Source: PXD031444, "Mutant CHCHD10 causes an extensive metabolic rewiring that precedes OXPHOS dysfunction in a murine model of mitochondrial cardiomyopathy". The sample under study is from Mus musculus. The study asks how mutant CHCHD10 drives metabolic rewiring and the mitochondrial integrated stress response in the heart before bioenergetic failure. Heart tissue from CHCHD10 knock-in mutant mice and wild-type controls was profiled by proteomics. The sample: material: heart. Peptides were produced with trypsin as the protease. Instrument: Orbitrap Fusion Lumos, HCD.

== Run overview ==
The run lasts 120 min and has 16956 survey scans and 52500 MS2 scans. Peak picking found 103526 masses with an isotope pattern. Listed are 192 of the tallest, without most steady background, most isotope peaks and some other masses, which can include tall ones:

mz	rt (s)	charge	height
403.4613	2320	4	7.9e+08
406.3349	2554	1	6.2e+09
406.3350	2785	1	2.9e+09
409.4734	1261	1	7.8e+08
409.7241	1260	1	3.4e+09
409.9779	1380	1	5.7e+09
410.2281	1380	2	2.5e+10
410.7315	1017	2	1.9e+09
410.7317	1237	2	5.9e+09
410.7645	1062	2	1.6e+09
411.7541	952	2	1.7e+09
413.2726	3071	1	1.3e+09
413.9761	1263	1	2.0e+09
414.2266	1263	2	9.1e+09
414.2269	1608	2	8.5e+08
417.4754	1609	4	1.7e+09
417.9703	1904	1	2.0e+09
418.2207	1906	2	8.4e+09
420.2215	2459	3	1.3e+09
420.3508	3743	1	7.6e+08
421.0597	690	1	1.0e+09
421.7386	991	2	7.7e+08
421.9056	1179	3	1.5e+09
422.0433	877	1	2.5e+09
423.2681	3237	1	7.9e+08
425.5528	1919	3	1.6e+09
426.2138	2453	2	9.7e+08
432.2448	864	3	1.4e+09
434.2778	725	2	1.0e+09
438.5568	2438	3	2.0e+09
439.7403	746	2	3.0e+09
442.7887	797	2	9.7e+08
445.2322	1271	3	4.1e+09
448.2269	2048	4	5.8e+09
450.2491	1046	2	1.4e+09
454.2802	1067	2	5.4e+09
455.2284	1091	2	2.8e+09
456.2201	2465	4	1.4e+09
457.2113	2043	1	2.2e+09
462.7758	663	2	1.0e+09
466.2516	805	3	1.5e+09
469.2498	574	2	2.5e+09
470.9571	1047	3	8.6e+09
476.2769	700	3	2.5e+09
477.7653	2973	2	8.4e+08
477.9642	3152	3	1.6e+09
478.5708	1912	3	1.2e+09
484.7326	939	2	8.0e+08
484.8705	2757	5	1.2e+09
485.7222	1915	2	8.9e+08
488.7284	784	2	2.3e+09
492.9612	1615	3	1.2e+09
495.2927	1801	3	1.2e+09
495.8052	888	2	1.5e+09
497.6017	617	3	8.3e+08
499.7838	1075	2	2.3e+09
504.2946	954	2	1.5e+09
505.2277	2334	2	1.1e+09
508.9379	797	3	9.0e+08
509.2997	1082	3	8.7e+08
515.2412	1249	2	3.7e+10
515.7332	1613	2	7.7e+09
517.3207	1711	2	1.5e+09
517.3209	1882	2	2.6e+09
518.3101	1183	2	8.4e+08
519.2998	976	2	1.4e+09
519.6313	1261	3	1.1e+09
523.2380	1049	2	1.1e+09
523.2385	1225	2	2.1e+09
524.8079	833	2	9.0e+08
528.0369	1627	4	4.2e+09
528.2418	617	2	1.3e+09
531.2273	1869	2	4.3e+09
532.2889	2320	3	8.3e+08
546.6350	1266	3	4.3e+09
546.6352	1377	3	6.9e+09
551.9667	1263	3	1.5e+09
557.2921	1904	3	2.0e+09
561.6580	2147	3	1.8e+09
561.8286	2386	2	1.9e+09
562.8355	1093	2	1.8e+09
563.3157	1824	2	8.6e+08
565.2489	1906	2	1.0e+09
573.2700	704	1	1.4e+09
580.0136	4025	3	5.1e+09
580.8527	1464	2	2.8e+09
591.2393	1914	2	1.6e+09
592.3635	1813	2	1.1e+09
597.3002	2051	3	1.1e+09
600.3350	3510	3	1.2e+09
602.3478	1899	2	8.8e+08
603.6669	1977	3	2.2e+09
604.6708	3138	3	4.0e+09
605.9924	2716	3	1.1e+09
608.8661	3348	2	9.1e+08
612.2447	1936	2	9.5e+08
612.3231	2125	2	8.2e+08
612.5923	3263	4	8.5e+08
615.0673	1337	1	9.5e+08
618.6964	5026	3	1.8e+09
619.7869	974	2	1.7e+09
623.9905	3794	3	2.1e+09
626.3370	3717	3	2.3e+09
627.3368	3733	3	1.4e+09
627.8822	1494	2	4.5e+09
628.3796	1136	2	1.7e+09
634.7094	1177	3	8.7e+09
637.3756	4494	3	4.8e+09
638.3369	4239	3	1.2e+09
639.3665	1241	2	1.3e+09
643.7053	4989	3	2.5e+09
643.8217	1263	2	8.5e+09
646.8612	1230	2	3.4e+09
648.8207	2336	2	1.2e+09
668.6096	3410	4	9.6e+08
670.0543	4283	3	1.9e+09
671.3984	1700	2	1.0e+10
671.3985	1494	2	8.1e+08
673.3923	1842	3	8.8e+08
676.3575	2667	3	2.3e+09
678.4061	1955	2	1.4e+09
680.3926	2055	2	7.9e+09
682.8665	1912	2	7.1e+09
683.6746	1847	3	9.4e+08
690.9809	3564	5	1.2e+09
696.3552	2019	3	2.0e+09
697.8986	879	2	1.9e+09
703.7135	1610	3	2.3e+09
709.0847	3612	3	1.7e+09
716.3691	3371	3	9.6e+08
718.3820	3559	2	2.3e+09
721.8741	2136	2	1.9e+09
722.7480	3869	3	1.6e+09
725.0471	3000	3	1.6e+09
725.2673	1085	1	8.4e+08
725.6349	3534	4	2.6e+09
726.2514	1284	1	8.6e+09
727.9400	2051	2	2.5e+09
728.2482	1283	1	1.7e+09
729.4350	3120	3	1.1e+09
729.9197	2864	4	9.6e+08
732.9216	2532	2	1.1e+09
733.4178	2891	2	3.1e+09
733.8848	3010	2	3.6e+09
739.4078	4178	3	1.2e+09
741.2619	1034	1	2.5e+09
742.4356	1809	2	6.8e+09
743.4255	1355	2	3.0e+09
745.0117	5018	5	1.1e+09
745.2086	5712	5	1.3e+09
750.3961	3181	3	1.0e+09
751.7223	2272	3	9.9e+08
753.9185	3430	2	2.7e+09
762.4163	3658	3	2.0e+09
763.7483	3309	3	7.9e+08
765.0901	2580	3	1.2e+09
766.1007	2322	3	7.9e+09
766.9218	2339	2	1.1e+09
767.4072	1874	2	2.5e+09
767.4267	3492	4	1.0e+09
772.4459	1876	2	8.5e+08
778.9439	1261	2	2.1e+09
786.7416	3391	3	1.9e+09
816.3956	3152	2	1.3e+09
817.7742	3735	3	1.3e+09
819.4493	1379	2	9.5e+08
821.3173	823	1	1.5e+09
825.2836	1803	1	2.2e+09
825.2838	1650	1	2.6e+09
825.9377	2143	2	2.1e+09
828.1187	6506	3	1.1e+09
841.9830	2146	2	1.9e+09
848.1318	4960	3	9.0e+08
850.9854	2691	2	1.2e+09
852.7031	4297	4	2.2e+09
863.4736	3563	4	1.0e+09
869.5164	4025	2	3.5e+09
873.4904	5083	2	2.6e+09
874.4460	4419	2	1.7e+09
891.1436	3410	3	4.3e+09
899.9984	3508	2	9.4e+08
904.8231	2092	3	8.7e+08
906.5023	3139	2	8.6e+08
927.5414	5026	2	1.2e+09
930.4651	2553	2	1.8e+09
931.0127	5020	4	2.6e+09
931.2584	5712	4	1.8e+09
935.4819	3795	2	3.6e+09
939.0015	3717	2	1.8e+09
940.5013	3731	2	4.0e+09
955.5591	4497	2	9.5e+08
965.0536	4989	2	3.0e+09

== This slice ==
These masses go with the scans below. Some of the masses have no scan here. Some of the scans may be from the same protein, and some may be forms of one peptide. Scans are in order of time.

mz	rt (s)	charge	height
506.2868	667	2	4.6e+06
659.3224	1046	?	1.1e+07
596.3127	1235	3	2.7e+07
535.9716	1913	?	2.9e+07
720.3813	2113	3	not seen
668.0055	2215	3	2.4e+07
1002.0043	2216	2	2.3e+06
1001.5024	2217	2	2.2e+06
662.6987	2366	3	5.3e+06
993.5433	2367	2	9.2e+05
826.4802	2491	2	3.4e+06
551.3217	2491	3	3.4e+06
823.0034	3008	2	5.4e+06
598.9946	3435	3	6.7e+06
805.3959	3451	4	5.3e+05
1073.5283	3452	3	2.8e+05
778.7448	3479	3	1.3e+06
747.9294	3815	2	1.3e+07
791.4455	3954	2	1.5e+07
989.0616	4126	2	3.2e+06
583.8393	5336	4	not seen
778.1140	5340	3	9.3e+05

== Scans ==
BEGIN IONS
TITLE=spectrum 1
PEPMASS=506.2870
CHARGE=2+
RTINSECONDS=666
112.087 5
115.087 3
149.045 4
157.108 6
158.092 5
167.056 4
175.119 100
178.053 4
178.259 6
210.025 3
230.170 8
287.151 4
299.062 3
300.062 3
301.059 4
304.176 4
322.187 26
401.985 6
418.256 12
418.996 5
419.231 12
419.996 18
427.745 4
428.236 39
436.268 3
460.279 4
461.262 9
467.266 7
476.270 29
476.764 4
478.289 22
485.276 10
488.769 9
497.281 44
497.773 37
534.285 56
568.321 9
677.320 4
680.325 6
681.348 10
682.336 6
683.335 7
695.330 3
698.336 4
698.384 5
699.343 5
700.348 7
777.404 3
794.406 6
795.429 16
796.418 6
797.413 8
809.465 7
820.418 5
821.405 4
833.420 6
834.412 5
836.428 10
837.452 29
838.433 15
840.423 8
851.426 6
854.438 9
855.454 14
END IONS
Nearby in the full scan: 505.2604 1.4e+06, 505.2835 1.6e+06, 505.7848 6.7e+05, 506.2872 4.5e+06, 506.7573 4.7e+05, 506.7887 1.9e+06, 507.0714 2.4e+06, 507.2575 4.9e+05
Matched peaks: nothing assigned
Proposed sequence: unassigned

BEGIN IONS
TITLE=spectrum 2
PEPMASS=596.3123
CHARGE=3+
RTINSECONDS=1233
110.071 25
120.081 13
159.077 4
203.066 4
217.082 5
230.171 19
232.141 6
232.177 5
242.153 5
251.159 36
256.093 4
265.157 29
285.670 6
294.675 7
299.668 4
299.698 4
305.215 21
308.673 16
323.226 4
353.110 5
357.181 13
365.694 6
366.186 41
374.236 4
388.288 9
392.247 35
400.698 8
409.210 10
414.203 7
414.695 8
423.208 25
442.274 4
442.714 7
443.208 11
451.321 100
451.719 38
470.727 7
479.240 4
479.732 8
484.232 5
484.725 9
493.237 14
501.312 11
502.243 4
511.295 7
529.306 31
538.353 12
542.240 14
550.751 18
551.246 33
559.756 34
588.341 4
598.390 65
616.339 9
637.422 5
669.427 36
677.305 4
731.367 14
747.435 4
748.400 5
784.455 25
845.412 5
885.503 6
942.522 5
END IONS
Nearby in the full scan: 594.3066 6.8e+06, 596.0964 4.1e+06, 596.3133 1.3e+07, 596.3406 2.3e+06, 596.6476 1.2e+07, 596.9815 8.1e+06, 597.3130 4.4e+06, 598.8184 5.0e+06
Matched peaks: 451.321 (y1 +K[TMTpro]), 598.390 (y2 +F), 299.698 (y2(2+)), 669.427 (y3 +A), 784.455 (y4 +D), 885.503 (y5 +T), 942.522 (y6 +G), 392.247 (b1 +[TMTpro]-S), 529.306 (b2 +H), 265.157 (b2(2+)), 616.339 (b3 +S), 308.673 (b3(2+)), 731.367 (b4 +D), 366.186 (b4(2+)), 845.412 (b5 +N), 423.208 (b5(2+)), 451.719 (b6(2+) +G), 502.243 (b7(2+) +T), 559.756 (b8(2+) +D), 511.295 (b2-H2O), 299.668 (b3-H2O(2+)), 357.181 (b4-H2O(2+)), 414.203 (b5-H2O(2+)), 414.695 (b5-NH3(2+)), 442.714 (b6-H2O(2+)), 443.208 (b6-NH3(2+)), 493.237 (b7-H2O(2+)), 550.751 (b8-H2O(2+)), 551.246 (b8-NH3(2+)), 501.312 (a2), 588.341 (a3), 159.077 (internal-GT), 203.066 (internal-SD), 217.082 (internal-TD), 110.071 (immonium H), 120.081 (immonium F), 305.215 (cleaved tag)
Proposed sequence: [TMTpro]-SHSDNGTDAFK[TMTpro] (confidence 0.99)

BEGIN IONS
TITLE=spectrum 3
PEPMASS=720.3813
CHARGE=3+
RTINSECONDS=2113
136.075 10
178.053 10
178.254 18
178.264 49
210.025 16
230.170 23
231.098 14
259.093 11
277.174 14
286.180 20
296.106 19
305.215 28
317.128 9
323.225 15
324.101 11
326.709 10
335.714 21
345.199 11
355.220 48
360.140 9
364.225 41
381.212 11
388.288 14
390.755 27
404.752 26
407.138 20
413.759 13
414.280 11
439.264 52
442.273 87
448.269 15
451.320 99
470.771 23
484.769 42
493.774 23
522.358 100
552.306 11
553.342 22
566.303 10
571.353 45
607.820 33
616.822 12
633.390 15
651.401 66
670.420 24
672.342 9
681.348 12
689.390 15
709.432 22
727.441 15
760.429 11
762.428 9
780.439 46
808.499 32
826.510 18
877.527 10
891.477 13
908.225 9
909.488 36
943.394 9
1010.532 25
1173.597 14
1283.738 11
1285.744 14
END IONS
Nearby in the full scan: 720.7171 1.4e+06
Matched peaks: 451.320 (y1 +K[TMTpro]), 522.358 (y2 +A), 651.401 (y3 +E), 780.439 (y4 +E), 909.488 (y5 +E), 1010.532 (y6 +T), 1173.597 (y7 +Y), 571.353 (b2 +[TMTpro]-H[Oxidation]L), 286.180 (b2(2+)), 670.420 (b3 +V), 335.714 (b3(2+)), 727.441 (b4 +G), 364.225 (b4(2+)), 826.510 (b5 +V), 413.759 (b5(2+)), 493.774 (b6(2+) +C[Carbamidomethyl]), 633.390 (y3-H2O), 762.428 (y4-H2O), 891.477 (y5-H2O), 553.342 (b2-H2O), 277.174 (b2-H2O(2+)), 326.709 (b3-H2O(2+)), 709.432 (b4-H2O), 355.220 (b4-H2O(2+)), 808.499 (b5-H2O), 404.752 (b5-H2O(2+)), 484.769 (b6-H2O(2+)), 566.303 (b7-H2O(2+)), 616.822 (b8-H2O(2+)), 681.348 (b9-H2O(2+)), 231.098 (internal-TE), 259.093 (internal-EE), 296.106 (internal-C[Carbamidomethyl]Y-CO), 317.128 (internal-GVC[Carbamidomethyl]), 324.101 (internal-C[Carbamidomethyl]Y), 360.140 (internal-TEE), 136.075 (immonium Y), 305.215 (cleaved tag)
Proposed sequence: [TMTpro]-H[Oxidation]LVGVC[Carbamidomethyl]YTEEEAK[TMTpro] (confidence 0.30)

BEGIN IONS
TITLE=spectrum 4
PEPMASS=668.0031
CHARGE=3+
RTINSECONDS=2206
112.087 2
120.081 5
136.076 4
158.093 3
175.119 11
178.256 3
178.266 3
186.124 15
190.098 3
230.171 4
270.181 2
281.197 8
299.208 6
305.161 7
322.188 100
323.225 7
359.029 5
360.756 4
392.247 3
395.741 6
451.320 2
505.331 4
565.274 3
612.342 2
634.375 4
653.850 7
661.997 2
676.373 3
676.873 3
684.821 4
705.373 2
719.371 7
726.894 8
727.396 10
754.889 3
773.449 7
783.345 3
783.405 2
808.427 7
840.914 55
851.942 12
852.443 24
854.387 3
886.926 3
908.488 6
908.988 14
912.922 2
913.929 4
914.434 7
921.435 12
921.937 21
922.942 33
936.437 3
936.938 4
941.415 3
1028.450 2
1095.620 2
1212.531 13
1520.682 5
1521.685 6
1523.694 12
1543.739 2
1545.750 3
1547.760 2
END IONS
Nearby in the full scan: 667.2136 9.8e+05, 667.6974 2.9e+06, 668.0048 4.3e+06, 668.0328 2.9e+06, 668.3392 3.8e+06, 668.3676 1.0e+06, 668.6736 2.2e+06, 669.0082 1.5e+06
Matched peaks: 175.119 (y1 +R), 322.188 (y2 +F), 565.274 (y5 +AGD), 783.345 (y7 +SM), 854.387 (y8 +A), 941.415 (y9 +S), 1028.450 (y10 +S), 1212.531 (y12 +PS), 684.821 (y13(2+) +R), 392.247 (b1 +[TMTpro]-S), 505.331 (b2 +L), 634.375 (b3 +E), 395.741 (b4(2+) +R), 653.850 (b10(2+)), 719.371 (b11(2+) +M), 754.889 (b12(2+) +A), 783.405 (b13(2+) +G), 840.914 (b14(2+) +D), 158.093 (y1-NH3), 305.161 (y2-NH3), 773.449 (b4-NH3), 661.997 (parent-H2O(3+)), 112.087 (immonium R-NH3), 120.081 (immonium F)
Proposed sequence: [TMTpro]-SLERPSSSASMAGDFR (confidence 0.99)

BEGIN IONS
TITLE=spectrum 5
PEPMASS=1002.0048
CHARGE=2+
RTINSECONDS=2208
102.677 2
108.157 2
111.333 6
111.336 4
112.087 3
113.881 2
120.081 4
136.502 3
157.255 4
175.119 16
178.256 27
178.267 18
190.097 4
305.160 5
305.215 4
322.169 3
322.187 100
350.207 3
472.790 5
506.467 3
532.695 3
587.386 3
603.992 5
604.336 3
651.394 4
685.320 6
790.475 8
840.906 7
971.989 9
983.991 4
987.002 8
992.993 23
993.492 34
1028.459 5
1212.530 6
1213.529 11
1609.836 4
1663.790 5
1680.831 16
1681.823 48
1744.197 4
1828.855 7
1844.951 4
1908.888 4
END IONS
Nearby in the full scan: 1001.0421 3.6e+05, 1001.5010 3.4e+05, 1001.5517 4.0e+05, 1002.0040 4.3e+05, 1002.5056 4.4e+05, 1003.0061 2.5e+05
Matched peaks: 175.119 (y1 +R), 322.187 (y2 +F), 1028.459 (y10), 1212.530 (y12 +PS), 790.475 (b4), 1680.831 (b14), 840.906 (b14(2+)), 305.160 (y2-NH3), 1663.790 (b14-NH3), 992.993 (parent-NH3(2+)), 112.087 (immonium R-NH3), 120.081 (immonium F), 305.215 (cleaved tag), 993.492 (parent-NH3(2+)+i), 1213.529 (y12+i), 1681.823 (b14+i)
Proposed sequence: [TMTpro]-SLERPSSSASMAGDFR picked at isotope +1 (confidence 0.80)

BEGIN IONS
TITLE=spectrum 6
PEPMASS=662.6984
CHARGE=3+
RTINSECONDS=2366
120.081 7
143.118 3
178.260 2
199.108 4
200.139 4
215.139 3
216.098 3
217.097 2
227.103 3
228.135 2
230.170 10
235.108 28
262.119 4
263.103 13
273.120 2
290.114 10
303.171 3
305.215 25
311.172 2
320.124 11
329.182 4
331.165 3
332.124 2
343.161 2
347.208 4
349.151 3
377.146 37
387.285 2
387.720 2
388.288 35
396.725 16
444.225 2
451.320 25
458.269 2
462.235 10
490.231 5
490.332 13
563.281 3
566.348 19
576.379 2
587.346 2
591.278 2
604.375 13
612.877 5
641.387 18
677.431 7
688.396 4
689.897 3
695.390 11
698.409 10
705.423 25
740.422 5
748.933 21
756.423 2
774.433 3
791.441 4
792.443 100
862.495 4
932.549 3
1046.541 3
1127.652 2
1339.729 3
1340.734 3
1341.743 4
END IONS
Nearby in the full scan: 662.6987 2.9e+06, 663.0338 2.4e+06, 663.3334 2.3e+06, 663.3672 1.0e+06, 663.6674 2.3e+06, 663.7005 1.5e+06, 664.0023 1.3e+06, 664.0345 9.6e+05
Matched peaks: 451.320 (y1 +K[TMTpro]), 566.348 (y2 +D), 695.390 (y3 +E), 792.443 (y4 +P), 396.725 (y4(2+)), 612.877 (y5(2+) +K[TMTpro]), 641.387 (y6(2+) +G), 698.409 (y7(2+) +N), 748.933 (y8(2+) +T), 862.495 (y11(2+) +GGI), 263.103 (b2 +DF), 320.124 (b3 +G), 377.146 (b4 +G), 490.231 (b5 +I), 591.278 (b6 +T), 774.433 (y4-H2O), 387.720 (y4-H2O(2+)), 689.897 (y7-NH3(2+)), 740.422 (y8-NH3(2+)), 235.108 (a2), 349.151 (a4), 462.235 (a5), 563.281 (a6), 199.108 (internal-PE-CO), 215.139 (internal-IT), 216.098 (internal-TN), 227.103 (internal-PE), 228.135 (internal-GGI), 262.119 (internal-FGG), 273.120 (internal-TNG), 311.172 (internal-ITN-H2O), 329.182 (internal-ITN), 490.332 (internal-GK[TMTpro]), 604.375 (internal-NGK[TMTpro]), 705.423 (internal-TNGK[TMTpro]), 120.081 (immonium F), 305.215 (cleaved tag)
Proposed sequence: DFGGITNGK[TMTpro]PEDK[TMTpro] (confidence 0.99)

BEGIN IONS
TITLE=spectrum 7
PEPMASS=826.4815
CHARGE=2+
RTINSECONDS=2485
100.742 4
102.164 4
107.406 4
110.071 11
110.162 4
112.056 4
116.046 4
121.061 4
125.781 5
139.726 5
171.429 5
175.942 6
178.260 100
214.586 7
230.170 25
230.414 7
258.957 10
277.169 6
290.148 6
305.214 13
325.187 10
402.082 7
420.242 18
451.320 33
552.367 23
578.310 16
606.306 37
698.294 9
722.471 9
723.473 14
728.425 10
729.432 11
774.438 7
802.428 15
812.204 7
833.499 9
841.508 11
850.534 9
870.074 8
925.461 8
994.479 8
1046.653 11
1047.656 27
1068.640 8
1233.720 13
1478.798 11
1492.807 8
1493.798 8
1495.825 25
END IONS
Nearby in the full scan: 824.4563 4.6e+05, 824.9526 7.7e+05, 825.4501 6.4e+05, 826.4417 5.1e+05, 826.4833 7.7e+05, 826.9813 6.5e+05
Matched peaks: 451.320 (y1 +K[TMTpro]), 552.367 (y2 +T), 722.471 (y4 +GL), 850.534 (y5 +Q), 1046.653 (y7 +PV), 420.242 (b1 +[TMTpro]-D), 606.306 (b3 +GE), 802.428 (b5 +PV), 833.499 (y5-NH3), 578.310 (a3), 774.438 (a5), 325.187 (internal-PVQ), 305.214 (cleaved tag)
Proposed sequence: [TMTpro]-DGEPVQGLTK[TMTpro] (confidence 0.99)

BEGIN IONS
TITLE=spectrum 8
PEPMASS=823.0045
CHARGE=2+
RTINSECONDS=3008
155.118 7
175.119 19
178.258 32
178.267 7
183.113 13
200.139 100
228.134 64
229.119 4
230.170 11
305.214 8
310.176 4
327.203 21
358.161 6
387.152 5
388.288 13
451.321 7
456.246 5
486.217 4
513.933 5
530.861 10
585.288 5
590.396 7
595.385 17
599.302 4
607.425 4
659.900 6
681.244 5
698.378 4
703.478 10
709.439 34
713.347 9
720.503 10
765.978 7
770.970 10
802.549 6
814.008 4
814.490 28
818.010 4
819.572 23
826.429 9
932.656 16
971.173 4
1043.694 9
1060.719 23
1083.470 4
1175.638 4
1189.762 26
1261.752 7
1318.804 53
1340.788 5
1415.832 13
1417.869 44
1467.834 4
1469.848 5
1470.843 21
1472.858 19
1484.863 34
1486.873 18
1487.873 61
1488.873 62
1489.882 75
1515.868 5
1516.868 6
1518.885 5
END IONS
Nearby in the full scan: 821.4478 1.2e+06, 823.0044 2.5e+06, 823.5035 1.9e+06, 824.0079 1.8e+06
Matched peaks: 175.119 (y1 +R), 607.425 (y2 +K[TMTpro]), 720.503 (y3 +L), 819.572 (y4 +V), 932.656 (y5 +L), 1060.719 (y6 +Q), 530.861 (y6(2+)), 1189.762 (y7 +E), 595.385 (y7(2+)), 1318.804 (y8 +E), 659.900 (y8(2+)), 1417.869 (y9 +V), 709.439 (y9(2+)), 765.978 (y10(2+) +I), 228.134 (b2 +NI), 327.203 (b3 +V), 456.246 (b4 +E), 585.288 (b5 +E), 713.347 (b6 +Q), 826.429 (b7 +L), 590.396 (y2-NH3), 703.478 (y3-NH3), 802.549 (y4-NH3), 1043.694 (y6-NH3), 310.176 (b3-NH3), 200.139 (a2), 814.490 (parent-NH3(2+)), 229.119 (internal-VE), 358.161 (internal-VEE), 387.152 (internal-EEQ), 486.217 (internal-VEEQ), 305.214 (cleaved tag)
Proposed sequence: NIVEEQLVLK[TMTpro]R (confidence 0.99)

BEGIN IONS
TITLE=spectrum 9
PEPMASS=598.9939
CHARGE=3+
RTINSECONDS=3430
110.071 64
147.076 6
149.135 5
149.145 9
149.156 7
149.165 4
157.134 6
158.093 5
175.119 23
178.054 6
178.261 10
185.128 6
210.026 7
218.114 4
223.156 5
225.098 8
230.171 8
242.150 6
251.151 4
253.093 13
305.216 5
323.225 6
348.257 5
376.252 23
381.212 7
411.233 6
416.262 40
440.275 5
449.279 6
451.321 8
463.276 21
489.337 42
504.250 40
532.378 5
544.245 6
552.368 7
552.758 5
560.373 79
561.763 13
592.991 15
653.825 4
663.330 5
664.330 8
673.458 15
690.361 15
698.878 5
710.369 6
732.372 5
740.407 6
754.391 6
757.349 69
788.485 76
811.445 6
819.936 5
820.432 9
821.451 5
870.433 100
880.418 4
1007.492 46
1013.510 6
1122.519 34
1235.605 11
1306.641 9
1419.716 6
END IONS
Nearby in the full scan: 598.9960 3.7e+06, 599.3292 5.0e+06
Matched peaks: nothing assigned
Proposed sequence: no confident match

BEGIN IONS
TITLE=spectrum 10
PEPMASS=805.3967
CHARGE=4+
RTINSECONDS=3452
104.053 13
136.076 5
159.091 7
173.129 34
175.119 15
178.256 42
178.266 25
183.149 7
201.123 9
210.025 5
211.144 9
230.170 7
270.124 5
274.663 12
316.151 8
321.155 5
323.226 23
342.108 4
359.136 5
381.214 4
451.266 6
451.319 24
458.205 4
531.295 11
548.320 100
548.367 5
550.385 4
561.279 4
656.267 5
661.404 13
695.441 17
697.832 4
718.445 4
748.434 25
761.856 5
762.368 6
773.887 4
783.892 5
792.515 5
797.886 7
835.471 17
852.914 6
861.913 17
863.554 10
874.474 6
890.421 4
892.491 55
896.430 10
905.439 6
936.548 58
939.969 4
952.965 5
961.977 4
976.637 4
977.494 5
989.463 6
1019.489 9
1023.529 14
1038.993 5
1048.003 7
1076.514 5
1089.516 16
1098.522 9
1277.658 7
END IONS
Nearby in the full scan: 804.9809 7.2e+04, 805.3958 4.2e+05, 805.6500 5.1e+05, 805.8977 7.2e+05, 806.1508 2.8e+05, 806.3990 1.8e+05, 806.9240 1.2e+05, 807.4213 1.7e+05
Matched peaks: 175.119 (y1 +R), 451.266 (y3 +LY), 548.320 (y4 +P), 274.663 (y4(2+)), 661.404 (y5 +I), 748.434 (y6 +S), 835.471 (y7 +S), 892.491 (y8 +G), 1023.529 (y9 +M), 762.368 (b11(2+)), 797.886 (b12(2+) +A), 861.913 (b13(2+) +Q), 905.439 (b14(2+) +S), 961.977 (b15(2+) +L), 1019.489 (b16(2+) +D), 1048.003 (b17(2+) +G), 1098.522 (b18(2+) +T), 321.155 (y2-NH3), 531.295 (y4-NH3), 874.474 (y8-H2O), 852.914 (b13-H2O(2+)), 896.430 (b14-H2O(2+)), 952.965 (b15-H2O(2+)), 1038.993 (b17-H2O(2+)), 1089.516 (b18-H2O(2+)), 173.129 (internal-SL-CO), 183.149 (internal-IP-CO), 201.123 (internal-SL), 211.144 (internal-IP), 316.151 (internal-LDS), 104.053 (immonium M), 136.076 (immonium Y)
Proposed sequence: [TMTpro]-SLDSAETYSQHAQSLDGTMGSSIPLYR (confidence 0.99)

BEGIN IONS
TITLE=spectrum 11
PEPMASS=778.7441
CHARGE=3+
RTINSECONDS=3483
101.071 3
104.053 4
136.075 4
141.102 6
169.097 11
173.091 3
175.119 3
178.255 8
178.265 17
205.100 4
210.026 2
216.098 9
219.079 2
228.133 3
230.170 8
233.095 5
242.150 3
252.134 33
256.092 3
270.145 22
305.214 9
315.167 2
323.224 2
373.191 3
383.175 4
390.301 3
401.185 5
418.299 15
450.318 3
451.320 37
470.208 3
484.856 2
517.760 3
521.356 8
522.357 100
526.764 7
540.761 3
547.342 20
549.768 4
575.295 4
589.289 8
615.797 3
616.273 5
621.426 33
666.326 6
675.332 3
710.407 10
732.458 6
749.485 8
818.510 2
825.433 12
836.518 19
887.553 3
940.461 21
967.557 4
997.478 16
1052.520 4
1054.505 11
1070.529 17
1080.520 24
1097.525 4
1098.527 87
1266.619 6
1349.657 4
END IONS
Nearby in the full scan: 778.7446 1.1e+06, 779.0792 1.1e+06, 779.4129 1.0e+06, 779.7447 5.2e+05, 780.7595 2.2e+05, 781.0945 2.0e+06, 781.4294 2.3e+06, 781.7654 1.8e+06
Matched peaks: 451.320 (y1 +K[TMTpro]), 522.357 (y2 +A), 621.426 (y3 +V), 749.485 (y4 +Q), 836.518 (y5 +S), 967.557 (y6 +M), 418.299 (b1 +[TMTpro]-L), 547.342 (b2 +E), 710.407 (b3 +Y), 825.433 (b4 +D), 940.461 (b5 +D), 997.478 (b6 +G), 1098.527 (b7 +T), 1266.619 (b9 +PA), 732.458 (y4-NH3), 818.510 (y5-H2O), 1080.520 (b7-H2O), 1349.657 (b10-H2O), 390.301 (a1), 1070.529 (a7), 141.102 (internal-PA-CO), 169.097 (internal-PA), 173.091 (internal-AT), 205.100 (internal-TM-CO), 216.098 (internal-SQ), 219.079 (internal-MS), 228.133 (internal-QV), 233.095 (internal-TM), 252.134 (internal-TPA-H2O), 270.145 (internal-TPA), 315.167 (internal-SQV), 401.185 (internal-PATM), 616.273 (internal-PATMSQ), 101.071 (immonium Q), 104.053 (immonium M), 136.075 (immonium Y), 305.214 (cleaved tag)
Proposed sequence: [TMTpro]-LEYDDGTPATMSQVAK[TMTpro] (confidence 0.99)

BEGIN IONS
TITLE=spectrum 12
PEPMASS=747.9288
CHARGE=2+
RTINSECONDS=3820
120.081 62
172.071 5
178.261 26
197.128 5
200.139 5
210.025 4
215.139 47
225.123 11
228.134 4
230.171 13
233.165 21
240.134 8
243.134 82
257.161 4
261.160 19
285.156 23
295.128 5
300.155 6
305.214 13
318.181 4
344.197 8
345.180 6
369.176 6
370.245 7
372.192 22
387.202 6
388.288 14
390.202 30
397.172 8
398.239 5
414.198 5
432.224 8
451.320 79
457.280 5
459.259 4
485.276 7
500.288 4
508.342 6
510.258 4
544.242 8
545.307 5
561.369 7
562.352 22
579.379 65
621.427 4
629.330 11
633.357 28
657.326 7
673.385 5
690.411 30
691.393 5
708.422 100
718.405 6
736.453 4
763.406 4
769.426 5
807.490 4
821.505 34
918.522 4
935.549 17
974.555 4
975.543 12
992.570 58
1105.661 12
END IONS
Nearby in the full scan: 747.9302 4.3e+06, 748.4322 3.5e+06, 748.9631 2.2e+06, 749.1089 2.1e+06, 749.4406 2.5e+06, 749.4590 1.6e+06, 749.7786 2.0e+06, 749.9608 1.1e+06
Matched peaks: 451.320 (y1 +K[TMTpro]), 579.379 (y2 +Q), 708.422 (y3 +E), 821.505 (y4 +I), 935.549 (y5 +N), 992.570 (y6 +G), 1105.661 (y7 +L), 243.134 (b2 +EL), 390.202 (b3 +F), 561.369 (y2-H2O), 562.352 (y2-NH3), 690.411 (y3-H2O), 691.393 (y3-NH3), 918.522 (y5-NH3), 974.555 (y6-H2O), 975.543 (y6-NH3), 225.123 (b2-H2O), 372.192 (b3-H2O), 485.276 (b4-H2O), 657.326 (b6-NH3), 769.426 (b7-H2O), 215.139 (a2), 172.071 (internal-GN), 200.139 (internal-NI-CO), 228.134 (internal-NI), 233.165 (internal-LF-CO), 261.160 (internal-LF), 285.156 (internal-LGN), 318.181 (internal-FLG), 398.239 (internal-LGNI), 414.198 (internal-GNIE), 432.224 (internal-FLGN), 120.081 (immonium F), 305.214 (cleaved tag)
Proposed sequence: ELFLGNIEQK[TMTpro] (confidence 0.99)

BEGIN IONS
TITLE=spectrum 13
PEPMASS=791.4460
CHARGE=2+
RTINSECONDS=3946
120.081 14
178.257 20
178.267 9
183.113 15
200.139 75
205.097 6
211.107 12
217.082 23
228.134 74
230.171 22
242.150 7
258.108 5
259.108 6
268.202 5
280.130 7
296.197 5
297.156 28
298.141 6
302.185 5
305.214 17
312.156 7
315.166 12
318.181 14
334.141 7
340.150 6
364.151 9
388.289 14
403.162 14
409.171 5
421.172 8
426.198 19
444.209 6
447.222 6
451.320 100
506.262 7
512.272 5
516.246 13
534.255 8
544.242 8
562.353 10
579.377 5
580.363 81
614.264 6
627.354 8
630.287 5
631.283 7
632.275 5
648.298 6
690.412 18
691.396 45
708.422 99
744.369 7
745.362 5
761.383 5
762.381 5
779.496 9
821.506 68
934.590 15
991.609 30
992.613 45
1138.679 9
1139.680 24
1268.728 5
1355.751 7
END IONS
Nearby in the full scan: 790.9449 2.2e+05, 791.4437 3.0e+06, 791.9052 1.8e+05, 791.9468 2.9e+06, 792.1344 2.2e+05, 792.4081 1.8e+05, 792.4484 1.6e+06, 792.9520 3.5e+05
Matched peaks: 451.320 (y1 +K[TMTpro]), 580.363 (y2 +E), 708.422 (y3 +Q), 821.506 (y4 +I), 934.590 (y5 +L), 991.609 (y6 +G), 1138.679 (y7 +F), 228.134 (b2 +NL), 315.166 (b3 +S), 444.209 (b4 +E), 648.298 (b6 +FG), 761.383 (b7 +L), 562.353 (y2-H2O), 690.412 (y3-H2O), 691.396 (y3-NH3), 211.107 (b2-NH3), 297.156 (b3-H2O), 298.141 (b3-NH3), 426.198 (b4-H2O), 630.287 (b6-H2O), 200.139 (a2), 205.097 (internal-FG), 217.082 (internal-SE), 242.150 (internal-IQ), 258.108 (internal-QE), 318.181 (internal-FGL), 334.141 (internal-EFG), 364.151 (internal-SEF), 421.172 (internal-SEFG), 447.222 (internal-EFGL), 120.081 (immonium F), 305.214 (cleaved tag)
Proposed sequence: NLSEFGLIQEK[TMTpro] (confidence 0.99)

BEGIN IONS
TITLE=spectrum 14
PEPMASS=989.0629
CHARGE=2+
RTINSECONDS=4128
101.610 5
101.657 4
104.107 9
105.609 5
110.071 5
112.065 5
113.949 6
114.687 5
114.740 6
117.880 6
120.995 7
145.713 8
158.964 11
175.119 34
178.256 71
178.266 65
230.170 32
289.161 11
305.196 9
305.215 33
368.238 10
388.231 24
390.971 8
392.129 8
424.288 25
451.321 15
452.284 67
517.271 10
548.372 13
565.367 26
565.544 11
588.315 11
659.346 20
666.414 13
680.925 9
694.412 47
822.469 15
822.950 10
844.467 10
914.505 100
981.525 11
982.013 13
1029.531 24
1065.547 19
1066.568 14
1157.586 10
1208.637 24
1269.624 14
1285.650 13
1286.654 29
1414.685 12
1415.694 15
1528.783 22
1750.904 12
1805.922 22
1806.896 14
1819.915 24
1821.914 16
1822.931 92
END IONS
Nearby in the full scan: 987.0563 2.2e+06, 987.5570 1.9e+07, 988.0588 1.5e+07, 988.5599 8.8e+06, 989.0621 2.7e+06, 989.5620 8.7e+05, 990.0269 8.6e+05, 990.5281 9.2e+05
Matched peaks: nothing assigned
Proposed sequence: unassigned

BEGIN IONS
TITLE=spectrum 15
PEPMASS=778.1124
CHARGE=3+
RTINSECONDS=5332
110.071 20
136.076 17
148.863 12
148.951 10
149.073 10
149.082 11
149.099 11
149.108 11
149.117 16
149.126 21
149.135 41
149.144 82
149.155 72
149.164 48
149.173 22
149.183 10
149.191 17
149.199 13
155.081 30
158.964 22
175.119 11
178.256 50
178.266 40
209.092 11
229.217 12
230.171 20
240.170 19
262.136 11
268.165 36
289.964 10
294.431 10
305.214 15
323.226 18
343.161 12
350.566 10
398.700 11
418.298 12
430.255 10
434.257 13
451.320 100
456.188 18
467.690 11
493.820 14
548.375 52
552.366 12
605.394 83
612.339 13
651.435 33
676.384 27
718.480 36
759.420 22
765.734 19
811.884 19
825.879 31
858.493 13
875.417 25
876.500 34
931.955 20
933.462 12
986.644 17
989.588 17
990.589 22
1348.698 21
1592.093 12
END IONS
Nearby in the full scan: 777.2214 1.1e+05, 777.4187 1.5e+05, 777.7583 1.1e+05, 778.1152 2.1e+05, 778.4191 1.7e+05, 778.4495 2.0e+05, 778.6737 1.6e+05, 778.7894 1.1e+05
Matched peaks: 451.320 (y1 +K[TMTpro]), 548.375 (y2 +P), 605.394 (y3 +G), 718.480 (y4 +L), 434.257 (b1 +[TMTpro]-E), 676.384 (b3 +LE), 876.500 (b5 +TV), 989.588 (b6 +L), 759.420 (b4-H2O), 858.493 (b5-H2O), 268.165 (internal-PGL), 343.161 (internal-LND), 305.214 (cleaved tag)
Proposed sequence: [TMTpro]-ELETVLNDEPGLLGPK[TMTpro] (confidence 0.99)

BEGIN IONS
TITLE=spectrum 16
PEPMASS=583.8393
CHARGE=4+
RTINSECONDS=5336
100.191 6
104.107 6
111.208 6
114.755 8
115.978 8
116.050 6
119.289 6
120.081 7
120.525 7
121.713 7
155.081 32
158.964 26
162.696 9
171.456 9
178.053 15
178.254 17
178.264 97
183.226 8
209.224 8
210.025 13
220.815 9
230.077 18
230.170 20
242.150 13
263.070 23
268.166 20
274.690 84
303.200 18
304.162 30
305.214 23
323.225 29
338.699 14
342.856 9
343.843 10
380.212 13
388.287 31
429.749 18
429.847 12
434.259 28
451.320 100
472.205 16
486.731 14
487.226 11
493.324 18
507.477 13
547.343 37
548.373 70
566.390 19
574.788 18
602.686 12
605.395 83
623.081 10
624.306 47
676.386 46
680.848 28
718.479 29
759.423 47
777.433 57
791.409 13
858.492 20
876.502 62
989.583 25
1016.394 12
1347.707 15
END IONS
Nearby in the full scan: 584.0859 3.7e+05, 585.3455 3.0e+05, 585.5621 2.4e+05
Same neutral mass as scan 15, in a different charge state and at about the same time. Recurring here: that scan's b1, b3, b5, b6, y1, y2, y3 and y4.
Matched peaks: 451.320 (y1 +K[TMTpro]), 548.373 (y2 +P), 274.690 (y2(2+)), 605.395 (y3 +G), 303.200 (y3(2+)), 718.479 (y4 +L), 493.324 (y7(2+) +PGL), 434.259 (b1 +[TMTpro]-E), 547.343 (b2 +L), 676.386 (b3 +E), 777.433 (b4 +T), 876.502 (b5 +V), 989.583 (b6 +L), 1347.707 (b9 +NDE), 759.423 (b4-H2O), 858.492 (b5-H2O), 155.081 (internal-PG), 230.077 (internal-ND), 268.166 (internal-PGL), 472.205 (internal-LNDE), 305.214 (cleaved tag)
Proposed sequence: [TMTpro]-ELETVLNDEPGLLGPK[TMTpro] (confidence 0.99)

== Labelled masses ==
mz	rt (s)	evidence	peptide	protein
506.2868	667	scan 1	unassigned	-
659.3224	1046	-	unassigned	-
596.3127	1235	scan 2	[TMTpro]-SHSDNGTDAFK[TMTpro]	Sorbs2
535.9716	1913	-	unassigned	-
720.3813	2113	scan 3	[TMTpro]-H[Oxidation]LVGVC[Carbamidomethyl]YTEEEAK[TMTpro] (only a guess)	Cyc1, if the peptide is right
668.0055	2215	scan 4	[TMTpro]-SLERPSSSASMAGDFR	Sorbs2
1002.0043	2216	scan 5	[TMTpro]-SLERPSSSASMAGDFR picked at isotope +1 (uncertain)	Sorbs2, if the peptide is right
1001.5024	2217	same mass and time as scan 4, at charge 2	[TMTpro]-SLERPSSSASMAGDFR	Sorbs2
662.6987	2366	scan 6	DFGGITNGK[TMTpro]PEDK[TMTpro]	Acad9
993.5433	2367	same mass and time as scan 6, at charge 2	DFGGITNGK[TMTpro]PEDK[TMTpro]	Acad9
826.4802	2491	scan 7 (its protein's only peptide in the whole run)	[TMTpro]-DGEPVQGLTK[TMTpro]	Man2c1 (rests on one peptide)
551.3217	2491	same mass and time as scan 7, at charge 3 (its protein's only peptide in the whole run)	[TMTpro]-DGEPVQGLTK[TMTpro]	Man2c1 (rests on one peptide)
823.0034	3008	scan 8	NIVEEQLVLK[TMTpro]R	Acad9
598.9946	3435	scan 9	unassigned	-
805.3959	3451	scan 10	[TMTpro]-SLDSAETYSQHAQSLDGTMGSSIPLYR	Sorbs2
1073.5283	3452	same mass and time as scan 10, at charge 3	[TMTpro]-SLDSAETYSQHAQSLDGTMGSSIPLYR	Sorbs2
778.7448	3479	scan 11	[TMTpro]-LEYDDGTPATMSQVAK[TMTpro]	Cyc1
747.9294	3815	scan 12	ELFLGNIEQK[TMTpro]	Acad9
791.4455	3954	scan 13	NLSEFGLIQEK[TMTpro]	Acad9
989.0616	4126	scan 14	unassigned	-
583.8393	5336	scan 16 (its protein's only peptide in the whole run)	[TMTpro]-ELETVLNDEPGLLGPK[TMTpro]	Nckap1l (rests on one peptide)
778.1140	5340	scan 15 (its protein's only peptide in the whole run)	[TMTpro]-ELETVLNDEPGLLGPK[TMTpro]	Nckap1l (rests on one peptide)

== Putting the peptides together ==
- Scans 2, 4 and 10: 3 peptides of Sorbin and SH3 domain-containing protein 2 (Sorbs2, Q3UTJ2). These scans cover residues 130-156, 237-247 and 319-334 of its 1180 residues. Scan 5 may belong here too.
- Scans 6, 8, 12 and 13: 4 peptides of Complex I assembly factor ACAD9, mitochondrial (Acad9, Q8JZN5). These scans cover residues 46-55, 254-266, 339-349 and 526-536 of its 625 residues.